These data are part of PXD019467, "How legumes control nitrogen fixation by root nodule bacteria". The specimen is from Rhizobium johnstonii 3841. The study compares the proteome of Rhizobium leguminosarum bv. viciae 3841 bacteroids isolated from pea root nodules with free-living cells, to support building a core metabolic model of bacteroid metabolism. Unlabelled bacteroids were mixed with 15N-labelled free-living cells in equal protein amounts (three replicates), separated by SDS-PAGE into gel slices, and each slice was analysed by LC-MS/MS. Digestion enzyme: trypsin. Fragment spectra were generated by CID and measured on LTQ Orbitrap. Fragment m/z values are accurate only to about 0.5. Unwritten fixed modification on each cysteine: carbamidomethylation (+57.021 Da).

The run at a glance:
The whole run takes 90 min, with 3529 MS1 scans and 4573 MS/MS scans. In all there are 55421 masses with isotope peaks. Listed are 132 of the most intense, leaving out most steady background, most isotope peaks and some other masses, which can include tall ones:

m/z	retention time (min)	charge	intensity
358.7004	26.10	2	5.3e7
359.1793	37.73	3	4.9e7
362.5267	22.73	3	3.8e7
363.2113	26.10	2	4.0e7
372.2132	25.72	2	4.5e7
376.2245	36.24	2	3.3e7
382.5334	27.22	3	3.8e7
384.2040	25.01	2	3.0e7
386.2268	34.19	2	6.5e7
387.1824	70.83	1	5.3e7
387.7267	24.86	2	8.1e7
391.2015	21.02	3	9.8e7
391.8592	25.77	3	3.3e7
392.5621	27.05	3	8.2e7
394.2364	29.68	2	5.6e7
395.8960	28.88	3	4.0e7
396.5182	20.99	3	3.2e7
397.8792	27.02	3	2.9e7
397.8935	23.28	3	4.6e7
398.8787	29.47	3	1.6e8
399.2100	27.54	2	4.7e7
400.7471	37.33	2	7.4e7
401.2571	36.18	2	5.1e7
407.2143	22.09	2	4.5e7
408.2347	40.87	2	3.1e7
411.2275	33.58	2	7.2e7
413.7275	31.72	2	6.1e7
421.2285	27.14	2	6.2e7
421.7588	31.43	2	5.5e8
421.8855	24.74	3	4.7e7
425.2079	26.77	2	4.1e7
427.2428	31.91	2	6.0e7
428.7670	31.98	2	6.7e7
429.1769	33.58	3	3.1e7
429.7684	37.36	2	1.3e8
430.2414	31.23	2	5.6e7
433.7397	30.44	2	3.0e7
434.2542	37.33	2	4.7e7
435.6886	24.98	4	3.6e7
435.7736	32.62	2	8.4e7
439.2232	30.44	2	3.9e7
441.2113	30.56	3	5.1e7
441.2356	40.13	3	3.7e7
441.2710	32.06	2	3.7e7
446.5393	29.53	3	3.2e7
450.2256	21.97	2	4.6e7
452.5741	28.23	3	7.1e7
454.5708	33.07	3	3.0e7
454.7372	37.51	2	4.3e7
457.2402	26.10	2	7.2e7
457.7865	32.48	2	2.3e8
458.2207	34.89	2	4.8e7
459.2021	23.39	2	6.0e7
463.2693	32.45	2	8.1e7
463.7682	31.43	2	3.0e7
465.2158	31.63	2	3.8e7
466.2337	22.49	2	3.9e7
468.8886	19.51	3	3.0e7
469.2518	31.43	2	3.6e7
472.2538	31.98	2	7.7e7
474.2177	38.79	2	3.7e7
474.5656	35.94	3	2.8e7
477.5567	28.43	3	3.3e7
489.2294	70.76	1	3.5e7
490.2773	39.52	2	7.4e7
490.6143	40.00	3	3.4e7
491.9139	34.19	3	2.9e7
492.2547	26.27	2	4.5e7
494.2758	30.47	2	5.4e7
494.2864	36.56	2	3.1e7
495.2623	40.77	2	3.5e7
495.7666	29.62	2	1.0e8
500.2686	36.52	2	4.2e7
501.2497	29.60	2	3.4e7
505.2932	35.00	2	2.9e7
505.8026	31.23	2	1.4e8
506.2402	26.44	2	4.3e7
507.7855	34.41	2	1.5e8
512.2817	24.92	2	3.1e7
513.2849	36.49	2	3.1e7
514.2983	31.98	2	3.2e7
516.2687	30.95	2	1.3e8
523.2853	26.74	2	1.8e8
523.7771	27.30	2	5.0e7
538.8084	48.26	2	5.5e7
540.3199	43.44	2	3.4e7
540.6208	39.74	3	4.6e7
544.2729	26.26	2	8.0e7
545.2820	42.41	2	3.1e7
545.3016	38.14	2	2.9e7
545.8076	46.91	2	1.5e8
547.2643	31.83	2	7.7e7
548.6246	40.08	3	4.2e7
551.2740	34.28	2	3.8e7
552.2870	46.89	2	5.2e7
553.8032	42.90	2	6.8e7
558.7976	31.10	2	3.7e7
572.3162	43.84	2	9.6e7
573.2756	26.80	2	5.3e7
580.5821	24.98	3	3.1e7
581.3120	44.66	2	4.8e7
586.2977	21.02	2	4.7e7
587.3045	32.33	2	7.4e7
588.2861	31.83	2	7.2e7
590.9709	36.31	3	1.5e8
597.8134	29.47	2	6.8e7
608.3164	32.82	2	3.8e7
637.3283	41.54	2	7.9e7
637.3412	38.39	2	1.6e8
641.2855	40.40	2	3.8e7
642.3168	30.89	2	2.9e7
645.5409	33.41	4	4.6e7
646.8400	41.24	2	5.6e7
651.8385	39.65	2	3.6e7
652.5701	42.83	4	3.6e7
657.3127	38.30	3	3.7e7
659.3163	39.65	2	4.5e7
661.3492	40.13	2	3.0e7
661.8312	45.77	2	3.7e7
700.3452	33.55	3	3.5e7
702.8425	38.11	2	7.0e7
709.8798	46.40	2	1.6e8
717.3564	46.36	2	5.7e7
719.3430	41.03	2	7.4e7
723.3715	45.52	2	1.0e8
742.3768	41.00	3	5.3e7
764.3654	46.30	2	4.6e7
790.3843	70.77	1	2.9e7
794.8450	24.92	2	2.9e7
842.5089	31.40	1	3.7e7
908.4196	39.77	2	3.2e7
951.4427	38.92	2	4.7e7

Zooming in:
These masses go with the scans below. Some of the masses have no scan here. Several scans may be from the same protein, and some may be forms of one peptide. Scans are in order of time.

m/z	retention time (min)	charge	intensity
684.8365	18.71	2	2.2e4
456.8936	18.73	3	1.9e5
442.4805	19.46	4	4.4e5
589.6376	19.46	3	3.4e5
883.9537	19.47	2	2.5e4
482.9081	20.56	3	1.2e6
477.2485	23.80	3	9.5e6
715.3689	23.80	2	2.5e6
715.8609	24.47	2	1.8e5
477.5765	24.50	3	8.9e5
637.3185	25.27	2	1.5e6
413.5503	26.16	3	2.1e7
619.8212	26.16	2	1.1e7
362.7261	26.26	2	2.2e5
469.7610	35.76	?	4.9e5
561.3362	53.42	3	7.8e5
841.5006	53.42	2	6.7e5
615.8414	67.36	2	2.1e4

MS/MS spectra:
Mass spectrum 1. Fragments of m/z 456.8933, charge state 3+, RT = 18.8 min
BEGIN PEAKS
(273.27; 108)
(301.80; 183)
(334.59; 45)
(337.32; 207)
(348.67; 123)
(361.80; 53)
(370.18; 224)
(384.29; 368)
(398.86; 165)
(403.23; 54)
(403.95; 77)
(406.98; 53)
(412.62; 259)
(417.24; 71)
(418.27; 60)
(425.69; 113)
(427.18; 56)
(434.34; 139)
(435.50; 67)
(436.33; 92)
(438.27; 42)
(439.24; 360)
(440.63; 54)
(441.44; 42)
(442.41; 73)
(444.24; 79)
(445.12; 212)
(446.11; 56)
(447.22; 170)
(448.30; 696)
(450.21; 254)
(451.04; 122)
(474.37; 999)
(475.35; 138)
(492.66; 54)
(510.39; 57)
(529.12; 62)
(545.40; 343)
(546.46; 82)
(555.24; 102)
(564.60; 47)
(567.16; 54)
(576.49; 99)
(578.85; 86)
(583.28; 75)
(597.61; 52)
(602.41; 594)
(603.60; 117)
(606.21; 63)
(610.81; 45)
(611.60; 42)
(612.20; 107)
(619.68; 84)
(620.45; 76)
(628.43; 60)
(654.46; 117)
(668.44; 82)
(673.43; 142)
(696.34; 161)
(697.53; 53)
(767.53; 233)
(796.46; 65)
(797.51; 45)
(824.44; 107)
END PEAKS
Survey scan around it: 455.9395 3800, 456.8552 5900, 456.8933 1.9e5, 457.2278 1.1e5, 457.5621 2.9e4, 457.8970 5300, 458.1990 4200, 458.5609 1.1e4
Top candidate: IVHCGEAGAGQAAK, probability 0.99
Annotation:
BEGIN PEAKS
(273.27; 108) = y6 2+
(301.80; 183) = y7 2+
(334.59; 45) = ?
(337.32; 207) = y8 2+
(348.67; 123) = b6 2+
(361.80; 53) = ?
(370.18; 224) = ?
(384.29; 368) = b7 2+
(398.86; 165) = ?
(403.23; 54) = ?
(403.95; 77) = ?
(406.98; 53) = ?
(412.62; 259) = ?
(417.24; 71) = y4
(418.27; 60) = ?
(425.69; 113) = ?
(427.18; 56) = ?
(434.34; 139) = ?
(435.50; 67) = ?
(436.33; 92) = ?
(438.27; 42) = ?
(439.24; 360) = b9-H2O 2+
(440.63; 54) = ?
(441.44; 42) = ?
(442.41; 73) = ?
(444.24; 79) = ?
(445.12; 212) = ?
(446.11; 56) = ?
(447.22; 170) = ?
(448.30; 696) = b9 2+
(450.21; 254) = ?
(451.04; 122) = ?
(474.37; 999) = y5
(475.35; 138) = y5 isotope
(492.66; 54) = ?
(510.39; 57) = ?
(529.12; 62) = ?
(545.40; 343) = y6
(546.46; 82) = y6 isotope
(555.24; 102) = ?
(564.60; 47) = ?
(567.16; 54) = ?
(576.49; 99) = b12 2+
(578.85; 86) = y12 2+
(583.28; 75) = ?
(597.61; 52) = ?
(602.41; 594) = y7
(603.60; 117) = y7 isotope
(606.21; 63) = ?
(610.81; 45) = ?
(611.60; 42) = ?
(612.20; 107) = b13 2+
(619.68; 84) = ?
(620.45; 76) = ?
(628.43; 60) = y13 2+
(654.46; 117) = ?
(668.44; 82) = a6
(673.43; 142) = y8
(696.34; 161) = b6
(697.53; 53) = b6 isotope
(767.53; 233) = b7
(796.46; 65) = ?
(797.51; 45) = ?
(824.44; 107) = b8
END PEAKS

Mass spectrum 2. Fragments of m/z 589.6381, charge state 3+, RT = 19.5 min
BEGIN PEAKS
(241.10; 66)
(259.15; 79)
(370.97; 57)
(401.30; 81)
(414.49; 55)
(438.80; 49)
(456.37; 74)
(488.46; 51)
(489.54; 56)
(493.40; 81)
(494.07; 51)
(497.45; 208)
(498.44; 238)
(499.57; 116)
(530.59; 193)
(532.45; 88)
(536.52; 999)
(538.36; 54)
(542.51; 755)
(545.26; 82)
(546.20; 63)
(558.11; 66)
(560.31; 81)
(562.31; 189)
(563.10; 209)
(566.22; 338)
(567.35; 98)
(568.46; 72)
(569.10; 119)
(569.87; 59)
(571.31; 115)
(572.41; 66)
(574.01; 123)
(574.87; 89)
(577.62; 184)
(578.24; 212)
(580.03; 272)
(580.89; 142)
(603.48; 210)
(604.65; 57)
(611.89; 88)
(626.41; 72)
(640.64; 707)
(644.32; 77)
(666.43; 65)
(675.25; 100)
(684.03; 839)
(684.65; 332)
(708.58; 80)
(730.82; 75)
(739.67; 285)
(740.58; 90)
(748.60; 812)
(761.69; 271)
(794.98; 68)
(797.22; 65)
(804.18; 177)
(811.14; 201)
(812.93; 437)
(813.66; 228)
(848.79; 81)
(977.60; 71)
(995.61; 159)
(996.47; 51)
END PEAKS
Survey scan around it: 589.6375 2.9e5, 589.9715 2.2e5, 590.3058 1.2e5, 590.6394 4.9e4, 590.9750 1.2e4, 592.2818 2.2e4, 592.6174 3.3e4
Top candidate: AAEESGVKPASHASQAVK, probability 0.99
Annotation:
BEGIN PEAKS
(241.10; 66) = ?
(259.15; 79) = ?
(370.97; 57) = ?
(401.30; 81) = b4
(414.49; 55) = ?
(438.80; 49) = ?
(456.37; 74) = ?
(488.46; 51) = ?
(489.54; 56) = ?
(493.40; 81) = ?
(494.07; 51) = ?
(497.45; 208) = ?
(498.44; 238) = y10 2+
(499.57; 116) = ?
(530.59; 193) = ?
(532.45; 88) = y5
(536.52; 999) = ?
(538.36; 54) = ?
(542.51; 755) = y16 3+
(545.26; 82) = b6
(546.20; 63) = ?
(558.11; 66) = ?
(560.31; 81) = ?
(562.31; 189) = y11 2+
(563.10; 209) = ?
(566.22; 338) = y17 3+
(567.35; 98) = ?
(568.46; 72) = ?
(569.10; 119) = ?
(569.87; 59) = ?
(571.31; 115) = ?
(572.41; 66) = ?
(574.01; 123) = b12-H2O 2+
(574.87; 89) = ?
(577.62; 184) = ?
(578.24; 212) = ?
(580.03; 272) = ?
(580.89; 142) = ?
(603.48; 210) = y6
(604.65; 57) = y6 isotope
(611.89; 88) = y12 2+
(626.41; 72) = b7-H2O
(640.64; 707) = y13 2+
(644.32; 77) = b7
(666.43; 65) = ?
(675.25; 100) = ?
(684.03; 839) = y14 2+
(684.65; 332) = ?
(708.58; 80) = ?
(730.82; 75) = ?
(739.67; 285) = ?
(740.58; 90) = ?
(748.60; 812) = y15 2+
(761.69; 271) = b16 2+
(794.98; 68) = ?
(797.22; 65) = ?
(804.18; 177) = ?
(811.14; 201) = b17 2+
(812.93; 437) = y16 2+
(813.66; 228) = ?
(848.79; 81) = y17 2+
(977.60; 71) = ?
(995.61; 159) = y10
(996.47; 51) = y10 isotope
END PEAKS

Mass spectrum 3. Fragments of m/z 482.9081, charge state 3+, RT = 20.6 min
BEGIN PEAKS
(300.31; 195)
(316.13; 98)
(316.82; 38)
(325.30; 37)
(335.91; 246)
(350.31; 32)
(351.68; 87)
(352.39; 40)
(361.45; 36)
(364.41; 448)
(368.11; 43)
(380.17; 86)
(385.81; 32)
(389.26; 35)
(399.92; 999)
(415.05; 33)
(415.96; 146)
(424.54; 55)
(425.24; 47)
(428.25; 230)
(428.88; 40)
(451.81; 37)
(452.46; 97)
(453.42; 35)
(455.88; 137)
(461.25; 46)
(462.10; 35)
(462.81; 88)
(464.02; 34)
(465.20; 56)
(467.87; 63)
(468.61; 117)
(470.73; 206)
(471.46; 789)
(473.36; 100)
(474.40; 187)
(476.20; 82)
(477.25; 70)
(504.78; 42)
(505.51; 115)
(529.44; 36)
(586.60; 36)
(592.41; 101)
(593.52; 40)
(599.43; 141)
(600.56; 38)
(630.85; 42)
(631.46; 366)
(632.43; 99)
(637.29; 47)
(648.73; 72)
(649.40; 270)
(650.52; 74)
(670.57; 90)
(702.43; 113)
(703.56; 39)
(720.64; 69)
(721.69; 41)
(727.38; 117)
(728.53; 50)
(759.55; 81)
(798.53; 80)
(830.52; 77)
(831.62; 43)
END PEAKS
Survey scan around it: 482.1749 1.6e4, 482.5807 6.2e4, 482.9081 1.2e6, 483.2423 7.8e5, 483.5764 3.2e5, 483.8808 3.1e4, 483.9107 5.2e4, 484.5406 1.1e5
Top candidate: RVPVM(+15.99)AGAGSN(+0.98)NTR, probability 0.70; else RVPVM(+15.99)AGAGSNN(+0.98)TR, probability 0.25
Annotation, assuming the first:
BEGIN PEAKS
(300.31; 195) = b5 2+
(316.13; 98) = ?
(316.82; 38) = ?
(325.30; 37) = ?
(335.91; 246) = b6 2+
(350.31; 32) = ?
(351.68; 87) = ?
(352.39; 40) = ?
(361.45; 36) = ?
(364.41; 448) = b7 2+
(368.11; 43) = ?
(380.17; 86) = ?
(385.81; 32) = ?
(389.26; 35) = y8 2+
(399.92; 999) = b8 2+
(415.05; 33) = ?
(415.96; 146) = y9-H2O 2+
(424.54; 55) = ?
(425.24; 47) = ?
(428.25; 230) = b9 2+
(428.88; 40) = ?
(451.81; 37) = ?
(452.46; 97) = b4
(453.42; 35) = b4 isotope
(455.88; 137) = ?
(461.25; 46) = ?
(462.10; 35) = ?
(462.81; 88) = ?
(464.02; 34) = ?
(465.20; 56) = ?
(467.87; 63) = ?
(468.61; 117) = ?
(470.73; 206) = ?
(471.46; 789) = ?
(473.36; 100) = ?
(474.40; 187) = ?
(476.20; 82) = ?
(477.25; 70) = ?
(504.78; 42) = ?
(505.51; 115) = y4
(529.44; 36) = b11 2+
(586.60; 36) = ?
(592.41; 101) = y5
(593.52; 40) = y5 isotope
(599.43; 141) = b5
(600.56; 38) = b5 isotope
(630.85; 42) = ?
(631.46; 366) = ?
(632.43; 99) = ?
(637.29; 47) = ?
(648.73; 72) = ?
(649.40; 270) = y6
(650.52; 74) = y6 isotope
(670.57; 90) = b6
(702.43; 113) = y7-H2O
(703.56; 39) = y7-H2O isotope
(720.64; 69) = ?
(721.69; 41) = ?
(727.38; 117) = b7
(728.53; 50) = b7 isotope
(759.55; 81) = ?
(798.53; 80) = b8
(830.52; 77) = ?
(831.62; 43) = ?
END PEAKS

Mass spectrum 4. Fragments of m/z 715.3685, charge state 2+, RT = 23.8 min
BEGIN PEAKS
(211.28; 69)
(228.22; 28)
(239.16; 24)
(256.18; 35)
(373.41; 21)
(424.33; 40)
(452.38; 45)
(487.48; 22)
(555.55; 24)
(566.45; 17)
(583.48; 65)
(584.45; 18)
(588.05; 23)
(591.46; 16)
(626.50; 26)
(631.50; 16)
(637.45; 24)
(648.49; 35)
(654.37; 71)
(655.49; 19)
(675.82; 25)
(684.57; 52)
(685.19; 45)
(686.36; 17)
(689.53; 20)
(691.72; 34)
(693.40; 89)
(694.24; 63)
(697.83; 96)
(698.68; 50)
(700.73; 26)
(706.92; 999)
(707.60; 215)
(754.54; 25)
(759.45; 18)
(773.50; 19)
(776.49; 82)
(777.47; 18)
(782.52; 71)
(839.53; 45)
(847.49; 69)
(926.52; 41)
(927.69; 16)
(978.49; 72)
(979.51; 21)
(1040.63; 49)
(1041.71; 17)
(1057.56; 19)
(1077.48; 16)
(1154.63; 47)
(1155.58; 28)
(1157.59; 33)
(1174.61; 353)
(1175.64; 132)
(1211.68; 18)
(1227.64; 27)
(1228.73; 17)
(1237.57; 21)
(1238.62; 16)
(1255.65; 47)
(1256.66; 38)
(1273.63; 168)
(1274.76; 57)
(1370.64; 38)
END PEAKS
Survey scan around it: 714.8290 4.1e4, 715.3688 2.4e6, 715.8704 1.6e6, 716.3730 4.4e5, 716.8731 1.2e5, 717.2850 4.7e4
Top candidate: RVPVMAGAGSNNTR, probability 0.99
Annotation:
BEGIN PEAKS
(211.28; 69) = ?
(228.22; 28) = a2
(239.16; 24) = b2-NH3
(256.18; 35) = b2
(373.41; 21) = ?
(424.33; 40) = ?
(452.38; 45) = b4
(487.48; 22) = ?
(555.55; 24) = a5
(566.45; 17) = ?
(583.48; 65) = b5
(584.45; 18) = b5 isotope
(588.05; 23) = y12 2+
(591.46; 16) = ?
(626.50; 26) = a6
(631.50; 16) = ?
(637.45; 24) = b6-NH3
(648.49; 35) = y6
(654.37; 71) = b6
(655.49; 19) = b6 isotope
(675.82; 25) = ?
(684.57; 52) = ?
(685.19; 45) = ?
(686.36; 17) = ?
(689.53; 20) = ?
(691.72; 34) = ?
(693.40; 89) = b7-H2O
(694.24; 63) = ?
(697.83; 96) = ?
(698.68; 50) = ?
(700.73; 26) = ?
(706.92; 999) = ?
(707.60; 215) = ?
(754.54; 25) = a8
(759.45; 18) = ?
(773.50; 19) = ?
(776.49; 82) = y8
(777.47; 18) = y8 isotope
(782.52; 71) = b8
(839.53; 45) = b9
(847.49; 69) = y9
(926.52; 41) = b10
(927.69; 16) = b10 isotope
(978.49; 72) = y10
(979.51; 21) = y10 isotope
(1040.63; 49) = b11
(1041.71; 17) = b11 isotope
(1057.56; 19) = ?
(1077.48; 16) = ?
(1154.63; 47) = b12
(1155.58; 28) = b12 isotope
(1157.59; 33) = y12-NH3
(1174.61; 353) = y12
(1175.64; 132) = y12 isotope
(1211.68; 18) = ?
(1227.64; 27) = a13
(1228.73; 17) = ?
(1237.57; 21) = b13-H2O
(1238.62; 16) = ?
(1255.65; 47) = ?
(1256.66; 38) = ?
(1273.63; 168) = y13
(1274.76; 57) = y13 isotope
(1370.64; 38) = ?
END PEAKS

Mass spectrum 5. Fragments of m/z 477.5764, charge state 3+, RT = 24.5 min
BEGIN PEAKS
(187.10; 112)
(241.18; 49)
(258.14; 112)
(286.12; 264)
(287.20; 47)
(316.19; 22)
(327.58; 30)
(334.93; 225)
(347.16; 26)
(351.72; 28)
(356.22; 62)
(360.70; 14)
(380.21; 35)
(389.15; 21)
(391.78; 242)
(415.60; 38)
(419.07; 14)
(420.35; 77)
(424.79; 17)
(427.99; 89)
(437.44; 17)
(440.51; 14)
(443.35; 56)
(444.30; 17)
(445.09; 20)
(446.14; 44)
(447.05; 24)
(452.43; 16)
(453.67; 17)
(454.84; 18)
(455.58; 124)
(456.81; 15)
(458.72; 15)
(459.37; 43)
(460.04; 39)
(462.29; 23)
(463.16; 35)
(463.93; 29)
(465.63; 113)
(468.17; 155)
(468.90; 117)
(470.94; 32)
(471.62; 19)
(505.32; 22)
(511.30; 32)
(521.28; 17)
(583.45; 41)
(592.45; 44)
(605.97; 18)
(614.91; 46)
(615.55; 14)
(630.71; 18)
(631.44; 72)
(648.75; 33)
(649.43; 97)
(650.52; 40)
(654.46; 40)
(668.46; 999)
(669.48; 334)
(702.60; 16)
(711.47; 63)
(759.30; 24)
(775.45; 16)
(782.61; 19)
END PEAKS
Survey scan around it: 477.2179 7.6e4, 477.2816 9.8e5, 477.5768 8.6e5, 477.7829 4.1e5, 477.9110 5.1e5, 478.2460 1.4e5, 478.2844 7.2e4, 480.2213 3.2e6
Top candidate: RVPVMAGAGSN(+0.98)NTR, probability 0.70; else RVPVMAGAGSNN(+0.98)TR, probability 0.30
Annotation, assuming the first:
BEGIN PEAKS
(187.10; 112) = ?
(241.18; 49) = ?
(258.14; 112) = y2-H2O
(286.12; 264) = ?
(287.20; 47) = ?
(316.19; 22) = ?
(327.58; 30) = ?
(334.93; 225) = ?
(347.16; 26) = ?
(351.72; 28) = ?
(356.22; 62) = ?
(360.70; 14) = ?
(380.21; 35) = ?
(389.15; 21) = ?
(391.78; 242) = b8 2+
(415.60; 38) = ?
(419.07; 14) = ?
(420.35; 77) = b9 2+
(424.79; 17) = ?
(427.99; 89) = ?
(437.44; 17) = ?
(440.51; 14) = ?
(443.35; 56) = ?
(444.30; 17) = ?
(445.09; 20) = ?
(446.14; 44) = ?
(447.05; 24) = ?
(452.43; 16) = ?
(453.67; 17) = ?
(454.84; 18) = ?
(455.58; 124) = ?
(456.81; 15) = ?
(458.72; 15) = ?
(459.37; 43) = ?
(460.04; 39) = ?
(462.29; 23) = ?
(463.16; 35) = ?
(463.93; 29) = ?
(465.63; 113) = ?
(468.17; 155) = ?
(468.90; 117) = ?
(470.94; 32) = ?
(471.62; 19) = ?
(505.32; 22) = y4
(511.30; 32) = ?
(521.28; 17) = ?
(583.45; 41) = b5
(592.45; 44) = y5
(605.97; 18) = ?
(614.91; 46) = ?
(615.55; 14) = ?
(630.71; 18) = ?
(631.44; 72) = y6-H2O
(648.75; 33) = ?
(649.43; 97) = y6
(650.52; 40) = y6 isotope
(654.46; 40) = b6
(668.46; 999) = ?
(669.48; 334) = ?
(702.60; 16) = ?
(711.47; 63) = b7
(759.30; 24) = ?
(775.45; 16) = ?
(782.61; 19) = ?
END PEAKS

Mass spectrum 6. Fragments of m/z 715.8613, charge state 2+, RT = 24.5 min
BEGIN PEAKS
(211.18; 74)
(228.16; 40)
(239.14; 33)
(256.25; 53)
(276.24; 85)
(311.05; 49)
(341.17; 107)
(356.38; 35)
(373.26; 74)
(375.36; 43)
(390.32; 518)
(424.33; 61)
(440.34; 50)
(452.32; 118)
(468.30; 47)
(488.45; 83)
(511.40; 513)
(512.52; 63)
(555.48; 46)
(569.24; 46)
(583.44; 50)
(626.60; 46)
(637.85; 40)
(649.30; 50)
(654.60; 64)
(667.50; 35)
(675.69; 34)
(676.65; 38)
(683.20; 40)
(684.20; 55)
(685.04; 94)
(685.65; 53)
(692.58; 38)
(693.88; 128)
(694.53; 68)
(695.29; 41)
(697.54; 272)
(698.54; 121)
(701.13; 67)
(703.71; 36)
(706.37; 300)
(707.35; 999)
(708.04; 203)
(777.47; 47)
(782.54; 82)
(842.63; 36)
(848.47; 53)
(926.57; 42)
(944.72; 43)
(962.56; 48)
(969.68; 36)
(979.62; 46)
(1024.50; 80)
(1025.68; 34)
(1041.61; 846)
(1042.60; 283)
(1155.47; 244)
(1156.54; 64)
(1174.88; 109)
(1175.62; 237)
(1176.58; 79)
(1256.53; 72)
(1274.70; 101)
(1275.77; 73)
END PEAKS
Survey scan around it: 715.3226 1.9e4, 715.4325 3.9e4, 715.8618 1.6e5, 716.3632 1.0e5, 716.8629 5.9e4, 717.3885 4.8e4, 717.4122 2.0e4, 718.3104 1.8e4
Relative to scan 4, the neutral mass is about 0.99 Da heavier. The peaks in common include that scan's b2, b4, b5, b8 and b10.
Top candidate: RVPVMAGAGSN(+0.98)NTR, probability 0.99
Annotation:
BEGIN PEAKS
(211.18; 74) = ?
(228.16; 40) = a2
(239.14; 33) = b2-NH3
(256.25; 53) = b2
(276.24; 85) = y2
(311.05; 49) = ?
(341.17; 107) = ?
(356.38; 35) = ?
(373.26; 74) = y3-NH3
(375.36; 43) = ?
(390.32; 518) = y3
(424.33; 61) = a4
(440.34; 50) = ?
(452.32; 118) = b4
(468.30; 47) = ?
(488.45; 83) = ?
(511.40; 513) = ?
(512.52; 63) = ?
(555.48; 46) = a5
(569.24; 46) = ?
(583.44; 50) = b5
(626.60; 46) = a6
(637.85; 40) = y13 2+
(649.30; 50) = y6
(654.60; 64) = ?
(667.50; 35) = ?
(675.69; 34) = ?
(676.65; 38) = ?
(683.20; 40) = ?
(684.20; 55) = ?
(685.04; 94) = ?
(685.65; 53) = ?
(692.58; 38) = ?
(693.88; 128) = ?
(694.53; 68) = b7-NH3
(695.29; 41) = ?
(697.54; 272) = ?
(698.54; 121) = ?
(701.13; 67) = ?
(703.71; 36) = ?
(706.37; 300) = ?
(707.35; 999) = prec-H2O 2+
(708.04; 203) = ?
(777.47; 47) = y8
(782.54; 82) = b8
(842.63; 36) = ?
(848.47; 53) = y9
(926.57; 42) = b10
(944.72; 43) = ?
(962.56; 48) = y10-NH3
(969.68; 36) = ?
(979.62; 46) = y10
(1024.50; 80) = b11-NH3
(1025.68; 34) = b11-NH3 isotope
(1041.61; 846) = b11
(1042.60; 283) = b11 isotope
(1155.47; 244) = ?
(1156.54; 64) = ?
(1174.88; 109) = ?
(1175.62; 237) = y12
(1176.58; 79) = y12 isotope
(1256.53; 72) = ?
(1274.70; 101) = y13
(1275.77; 73) = y13 isotope
END PEAKS

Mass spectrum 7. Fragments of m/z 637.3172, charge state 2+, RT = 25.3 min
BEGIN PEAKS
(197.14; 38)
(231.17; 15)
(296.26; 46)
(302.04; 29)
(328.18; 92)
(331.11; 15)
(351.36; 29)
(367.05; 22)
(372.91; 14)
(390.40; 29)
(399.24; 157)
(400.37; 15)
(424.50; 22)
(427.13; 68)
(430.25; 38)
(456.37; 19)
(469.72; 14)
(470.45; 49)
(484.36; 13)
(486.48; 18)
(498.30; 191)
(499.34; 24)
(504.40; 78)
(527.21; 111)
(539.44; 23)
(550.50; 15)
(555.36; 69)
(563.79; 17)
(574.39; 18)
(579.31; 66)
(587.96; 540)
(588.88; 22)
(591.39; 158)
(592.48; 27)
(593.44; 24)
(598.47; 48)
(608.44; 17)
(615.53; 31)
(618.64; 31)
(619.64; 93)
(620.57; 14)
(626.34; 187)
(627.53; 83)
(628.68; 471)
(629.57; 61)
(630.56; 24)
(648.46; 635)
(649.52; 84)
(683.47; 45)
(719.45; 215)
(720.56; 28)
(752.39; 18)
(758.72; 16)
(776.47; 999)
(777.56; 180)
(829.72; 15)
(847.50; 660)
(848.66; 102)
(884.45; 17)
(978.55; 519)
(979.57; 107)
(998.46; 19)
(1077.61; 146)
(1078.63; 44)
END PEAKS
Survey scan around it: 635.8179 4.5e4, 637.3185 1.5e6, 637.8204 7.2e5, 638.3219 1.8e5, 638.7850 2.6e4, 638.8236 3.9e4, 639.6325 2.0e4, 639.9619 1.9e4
Against scan 4, this peptide measures about 156.10 Da lighter. Recurring here: scan 4's y6, y8, y9, y10 and y12 2+. Moved by the same mass: that scan's b4 to 296.26 (b3 here), b6 to 498.30 (b5 here), b8 to 626.34 (b7 here), b9 to 683.47 (b8 here).
Top candidate: VPVMAGAGSNNTR, probability 0.99
Annotation:
BEGIN PEAKS
(197.14; 38) = b2
(231.17; 15) = ?
(296.26; 46) = b3
(302.04; 29) = ?
(328.18; 92) = ?
(331.11; 15) = ?
(351.36; 29) = ?
(367.05; 22) = ?
(372.91; 14) = ?
(390.40; 29) = y3
(399.24; 157) = a4
(400.37; 15) = ?
(424.50; 22) = y9 2+
(427.13; 68) = ?
(430.25; 38) = ?
(456.37; 19) = ?
(469.72; 14) = ?
(470.45; 49) = a5
(484.36; 13) = ?
(486.48; 18) = ?
(498.30; 191) = b5
(499.34; 24) = b5 isotope
(504.40; 78) = y4
(527.21; 111) = ?
(539.44; 23) = y11 2+
(550.50; 15) = ?
(555.36; 69) = b6
(563.79; 17) = ?
(574.39; 18) = ?
(579.31; 66) = ?
(587.96; 540) = y12 2+
(588.88; 22) = ?
(591.39; 158) = y5
(592.48; 27) = y5 isotope
(593.44; 24) = ?
(598.47; 48) = a7
(608.44; 17) = b7-H2O
(615.53; 31) = ?
(618.64; 31) = ?
(619.64; 93) = ?
(620.57; 14) = ?
(626.34; 187) = b7
(627.53; 83) = b7 isotope
(628.68; 471) = prec-H2O 2+
(629.57; 61) = ?
(630.56; 24) = ?
(648.46; 635) = y6
(649.52; 84) = y6 isotope
(683.47; 45) = b8
(719.45; 215) = y7
(720.56; 28) = y7 isotope
(752.39; 18) = ?
(758.72; 16) = ?
(776.47; 999) = y8
(777.56; 180) = y8 isotope
(829.72; 15) = ?
(847.50; 660) = y9
(848.66; 102) = y9 isotope
(884.45; 17) = ?
(978.55; 519) = y10
(979.57; 107) = y10 isotope
(998.46; 19) = ?
(1077.61; 146) = y11
(1078.63; 44) = y11 isotope
END PEAKS

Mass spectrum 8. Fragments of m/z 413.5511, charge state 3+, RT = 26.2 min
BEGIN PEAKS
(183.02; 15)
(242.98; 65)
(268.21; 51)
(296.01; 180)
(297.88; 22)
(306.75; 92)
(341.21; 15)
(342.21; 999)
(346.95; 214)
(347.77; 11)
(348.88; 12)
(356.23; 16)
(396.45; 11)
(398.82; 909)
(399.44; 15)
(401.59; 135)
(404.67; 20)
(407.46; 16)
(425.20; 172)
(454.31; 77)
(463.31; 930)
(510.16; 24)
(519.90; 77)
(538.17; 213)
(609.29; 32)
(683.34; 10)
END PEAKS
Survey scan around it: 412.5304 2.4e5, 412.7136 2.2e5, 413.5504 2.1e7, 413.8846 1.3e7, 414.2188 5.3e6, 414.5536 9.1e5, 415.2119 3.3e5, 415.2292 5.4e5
Top candidate: EAIELAQHAEK, probability 0.99
Annotation:
BEGIN PEAKS
(183.02; 15) = ?
(242.98; 65) = y4 2+
(268.21; 51) = ?
(296.01; 180) = b3-H2O
(297.88; 22) = y5-H2O 2+
(306.75; 92) = y5 2+
(341.21; 15) = ?
(342.21; 999) = y6 2+
(346.95; 214) = y3 or y9 3+
(347.77; 11) = ?
(348.88; 12) = ?
(356.23; 16) = ?
(396.45; 11) = ?
(398.82; 909) = y7 2+
(399.44; 15) = ?
(401.59; 135) = ?
(404.67; 20) = ?
(407.46; 16) = ?
(425.20; 172) = b4-H2O
(454.31; 77) = y8-H2O 2+
(463.31; 930) = y8 2+
(510.16; 24) = ?
(519.90; 77) = y9 2+
(538.17; 213) = ?
(609.29; 32) = b6-H2O
(683.34; 10) = y6
END PEAKS

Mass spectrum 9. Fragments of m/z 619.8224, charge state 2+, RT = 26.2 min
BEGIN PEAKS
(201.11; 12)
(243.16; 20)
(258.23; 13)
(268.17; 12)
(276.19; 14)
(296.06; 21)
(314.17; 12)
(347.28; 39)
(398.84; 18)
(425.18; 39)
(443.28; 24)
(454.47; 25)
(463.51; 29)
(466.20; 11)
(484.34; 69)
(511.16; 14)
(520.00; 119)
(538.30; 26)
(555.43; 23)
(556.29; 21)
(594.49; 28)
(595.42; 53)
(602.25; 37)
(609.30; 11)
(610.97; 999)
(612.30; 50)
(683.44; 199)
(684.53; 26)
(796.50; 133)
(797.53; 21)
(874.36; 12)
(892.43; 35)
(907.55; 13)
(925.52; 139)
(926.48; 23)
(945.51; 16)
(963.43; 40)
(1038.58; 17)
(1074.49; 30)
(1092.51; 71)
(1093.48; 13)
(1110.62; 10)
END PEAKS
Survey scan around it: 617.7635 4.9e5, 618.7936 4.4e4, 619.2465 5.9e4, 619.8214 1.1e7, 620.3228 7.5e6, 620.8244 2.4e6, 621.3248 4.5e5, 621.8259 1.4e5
The same neutral mass as scan 8, in a different charge state and at about the same time. Recurring here: that scan's y6, y8 2+ and y9 2+.
Top candidate: EAIELAQHAEK, probability 0.99
Annotation:
BEGIN PEAKS
(201.11; 12) = b2
(243.16; 20) = ?
(258.23; 13) = ?
(268.17; 12) = ?
(276.19; 14) = y2
(296.06; 21) = ?
(314.17; 12) = ?
(347.28; 39) = y3
(398.84; 18) = ?
(425.18; 39) = b4-H2O
(443.28; 24) = b4
(454.47; 25) = y8-H2O 2+
(463.51; 29) = y8 2+
(466.20; 11) = ?
(484.34; 69) = y4
(511.16; 14) = ?
(520.00; 119) = y9 2+
(538.30; 26) = b5-H2O
(555.43; 23) = y10 2+
(556.29; 21) = ?
(594.49; 28) = y5-H2O
(595.42; 53) = y5-NH3
(602.25; 37) = ?
(609.30; 11) = ?
(610.97; 999) = prec-H2O 2+
(612.30; 50) = y5
(683.44; 199) = y6
(684.53; 26) = y6 isotope
(796.50; 133) = y7
(797.53; 21) = y7 isotope
(874.36; 12) = ?
(892.43; 35) = b8
(907.55; 13) = y8-H2O
(925.52; 139) = y8
(926.48; 23) = y8 isotope
(945.51; 16) = b9-H2O
(963.43; 40) = b9
(1038.58; 17) = ?
(1074.49; 30) = b10-H2O
(1092.51; 71) = b10
(1093.48; 13) = b10 isotope
(1110.62; 10) = ?
END PEAKS

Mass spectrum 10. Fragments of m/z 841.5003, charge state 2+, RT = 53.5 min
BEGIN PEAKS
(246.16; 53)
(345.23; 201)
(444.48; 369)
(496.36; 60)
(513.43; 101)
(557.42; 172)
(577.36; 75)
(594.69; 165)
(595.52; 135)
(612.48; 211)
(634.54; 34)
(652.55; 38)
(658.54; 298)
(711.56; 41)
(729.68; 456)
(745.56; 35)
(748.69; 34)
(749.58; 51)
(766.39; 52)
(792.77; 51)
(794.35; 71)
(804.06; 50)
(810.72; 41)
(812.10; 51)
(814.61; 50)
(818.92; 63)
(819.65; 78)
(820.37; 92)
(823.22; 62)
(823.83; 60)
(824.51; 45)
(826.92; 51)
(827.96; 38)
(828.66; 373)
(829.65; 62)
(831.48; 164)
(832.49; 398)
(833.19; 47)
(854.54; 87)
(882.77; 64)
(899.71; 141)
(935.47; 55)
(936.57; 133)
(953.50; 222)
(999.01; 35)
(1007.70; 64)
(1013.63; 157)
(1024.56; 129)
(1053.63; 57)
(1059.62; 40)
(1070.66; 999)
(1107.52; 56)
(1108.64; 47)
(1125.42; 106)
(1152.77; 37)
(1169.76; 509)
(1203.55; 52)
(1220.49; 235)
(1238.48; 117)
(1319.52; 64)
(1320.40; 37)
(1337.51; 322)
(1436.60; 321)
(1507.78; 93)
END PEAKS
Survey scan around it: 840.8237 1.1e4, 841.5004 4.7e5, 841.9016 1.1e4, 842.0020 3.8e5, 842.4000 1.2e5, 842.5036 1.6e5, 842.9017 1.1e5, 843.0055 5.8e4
Top candidate: ALTNLVGNAVATIVVAR, probability 0.99
Annotation:
BEGIN PEAKS
(246.16; 53) = y2
(345.23; 201) = y3
(444.48; 369) = y4
(496.36; 60) = b5-NH3
(513.43; 101) = b5
(557.42; 172) = y5
(577.36; 75) = ?
(594.69; 165) = ?
(595.52; 135) = ?
(612.48; 211) = b6
(634.54; 34) = ?
(652.55; 38) = b7-NH3
(658.54; 298) = y6
(711.56; 41) = y7-H2O
(729.68; 456) = y7
(745.56; 35) = ?
(748.69; 34) = ?
(749.58; 51) = y15 2+
(766.39; 52) = b8-NH3
(792.77; 51) = ?
(794.35; 71) = ?
(804.06; 50) = ?
(810.72; 41) = y8-H2O
(812.10; 51) = ?
(814.61; 50) = ?
(818.92; 63) = ?
(819.65; 78) = ?
(820.37; 92) = ?
(823.22; 62) = ?
(823.83; 60) = ?
(824.51; 45) = ?
(826.92; 51) = ?
(827.96; 38) = ?
(828.66; 373) = y8
(829.65; 62) = y8 isotope
(831.48; 164) = ?
(832.49; 398) = prec-H2O 2+
(833.19; 47) = ?
(854.54; 87) = b9
(882.77; 64) = ?
(899.71; 141) = y9
(935.47; 55) = b10-H2O
(936.57; 133) = b10-NH3
(953.50; 222) = b10
(999.01; 35) = ?
(1007.70; 64) = b11-NH3
(1013.63; 157) = y10
(1024.56; 129) = b11
(1053.63; 57) = y11-NH3
(1059.62; 40) = ?
(1070.66; 999) = y11
(1107.52; 56) = b12-H2O
(1108.64; 47) = ?
(1125.42; 106) = b12
(1152.77; 37) = y12-NH3
(1169.76; 509) = y12
(1203.55; 52) = ?
(1220.49; 235) = ?
(1238.48; 117) = b13
(1319.52; 64) = ?
(1320.40; 37) = ?
(1337.51; 322) = b14
(1436.60; 321) = b15
(1507.78; 93) = b16
END PEAKS

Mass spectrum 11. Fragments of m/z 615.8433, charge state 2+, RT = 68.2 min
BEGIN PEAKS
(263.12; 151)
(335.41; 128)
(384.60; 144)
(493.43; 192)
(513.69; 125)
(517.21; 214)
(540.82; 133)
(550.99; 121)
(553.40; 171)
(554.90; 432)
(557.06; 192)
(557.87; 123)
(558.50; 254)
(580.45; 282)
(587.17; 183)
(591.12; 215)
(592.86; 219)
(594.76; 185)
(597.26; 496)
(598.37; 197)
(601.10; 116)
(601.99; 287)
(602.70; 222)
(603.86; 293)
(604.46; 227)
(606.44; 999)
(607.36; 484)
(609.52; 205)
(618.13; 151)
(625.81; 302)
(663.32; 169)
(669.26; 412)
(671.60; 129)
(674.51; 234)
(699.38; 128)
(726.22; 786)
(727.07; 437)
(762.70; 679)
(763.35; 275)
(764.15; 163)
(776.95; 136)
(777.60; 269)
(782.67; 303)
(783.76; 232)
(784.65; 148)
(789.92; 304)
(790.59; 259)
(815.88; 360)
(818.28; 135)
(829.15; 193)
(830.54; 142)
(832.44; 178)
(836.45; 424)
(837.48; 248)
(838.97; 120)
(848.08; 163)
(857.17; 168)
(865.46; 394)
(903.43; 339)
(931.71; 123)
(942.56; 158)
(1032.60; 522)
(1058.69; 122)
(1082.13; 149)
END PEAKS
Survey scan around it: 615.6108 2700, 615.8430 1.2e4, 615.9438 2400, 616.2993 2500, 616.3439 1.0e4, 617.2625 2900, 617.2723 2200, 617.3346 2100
Top candidate: VVELCIEVAAK, probability 0.65
Annotation:
BEGIN PEAKS
(263.12; 151) = ?
(335.41; 128) = ?
(384.60; 144) = ?
(493.43; 192) = ?
(513.69; 125) = ?
(517.21; 214) = y5
(540.82; 133) = ?
(550.99; 121) = ?
(553.40; 171) = ?
(554.90; 432) = ?
(557.06; 192) = ?
(557.87; 123) = ?
(558.50; 254) = ?
(580.45; 282) = ?
(587.17; 183) = ?
(591.12; 215) = ?
(592.86; 219) = ?
(594.76; 185) = ?
(597.26; 496) = ?
(598.37; 197) = ?
(601.10; 116) = ?
(601.99; 287) = ?
(602.70; 222) = ?
(603.86; 293) = ?
(604.46; 227) = ?
(606.44; 999) = prec-H2O 2+
(607.36; 484) = ?
(609.52; 205) = ?
(618.13; 151) = ?
(625.81; 302) = ?
(663.32; 169) = ?
(669.26; 412) = ?
(671.60; 129) = ?
(674.51; 234) = ?
(699.38; 128) = ?
(726.22; 786) = ?
(727.07; 437) = ?
(762.70; 679) = ?
(763.35; 275) = ?
(764.15; 163) = ?
(776.95; 136) = ?
(777.60; 269) = ?
(782.67; 303) = ?
(783.76; 232) = ?
(784.65; 148) = ?
(789.92; 304) = ?
(790.59; 259) = y7
(815.88; 360) = ?
(818.28; 135) = ?
(829.15; 193) = ?
(830.54; 142) = ?
(832.44; 178) = ?
(836.45; 424) = ?
(837.48; 248) = ?
(838.97; 120) = ?
(848.08; 163) = ?
(857.17; 168) = ?
(865.46; 394) = ?
(903.43; 339) = y8
(931.71; 123) = ?
(942.56; 158) = b8
(1032.60; 522) = y9
(1058.69; 122) = ?
(1082.13; 149) = ?
END PEAKS

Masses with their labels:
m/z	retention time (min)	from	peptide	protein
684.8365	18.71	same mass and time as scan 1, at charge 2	IVHCGEAGAGQAAK	3-hydroxyisobutyrate dehydrogenase (Q1M5Y0)
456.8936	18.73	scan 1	IVHCGEAGAGQAAK	3-hydroxyisobutyrate dehydrogenase (Q1M5Y0)
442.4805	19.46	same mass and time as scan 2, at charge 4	AAEESGVKPASHASQAVK	3-hydroxyisobutyrate dehydrogenase (Q1M5Y0)
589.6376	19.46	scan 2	AAEESGVKPASHASQAVK	3-hydroxyisobutyrate dehydrogenase (Q1M5Y0)
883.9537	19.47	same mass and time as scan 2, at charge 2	AAEESGVKPASHASQAVK	3-hydroxyisobutyrate dehydrogenase (Q1M5Y0)
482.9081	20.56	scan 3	RVPVM(+15.99)AGAGSN(+0.98)NTR (site uncertain)	mosA
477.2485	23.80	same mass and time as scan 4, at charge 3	RVPVMAGAGSNNTR	mosA
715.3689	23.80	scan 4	RVPVMAGAGSNNTR	mosA
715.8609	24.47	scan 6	RVPVMAGAGSN(+0.98)NTR	mosA
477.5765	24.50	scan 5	RVPVMAGAGSN(+0.98)NTR (site uncertain)	mosA
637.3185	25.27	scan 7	VPVMAGAGSNNTR	mosA
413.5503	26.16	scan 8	EAIELAQHAEK	mosA
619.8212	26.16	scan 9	EAIELAQHAEK	mosA
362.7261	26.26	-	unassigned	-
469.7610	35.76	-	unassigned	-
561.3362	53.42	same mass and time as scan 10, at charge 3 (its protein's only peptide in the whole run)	ALTNLVGNAVATIVVAR	dctA (rests on one peptide)
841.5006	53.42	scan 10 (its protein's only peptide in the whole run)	ALTNLVGNAVATIVVAR	dctA (rests on one peptide)
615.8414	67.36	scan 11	VVELCIEVAAK (uncertain)	mosA, if the peptide is right

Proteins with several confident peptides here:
- Scans 1 and 2: 2 peptides of 3-hydroxyisobutyrate dehydrogenase (pRL110406, Q1M5Y0). These scans cover residues 39-56 and 155-168 of its 293 residues.
- Scans 3, 4, 5, 6, 7, 8 and 9: 3 peptides of 4-hydroxy-tetrahydrodipicolinate synthase (mosA, Q1MJ63). These scans cover residues 70-94 of its 294 residues. Scan 11 may belong here too.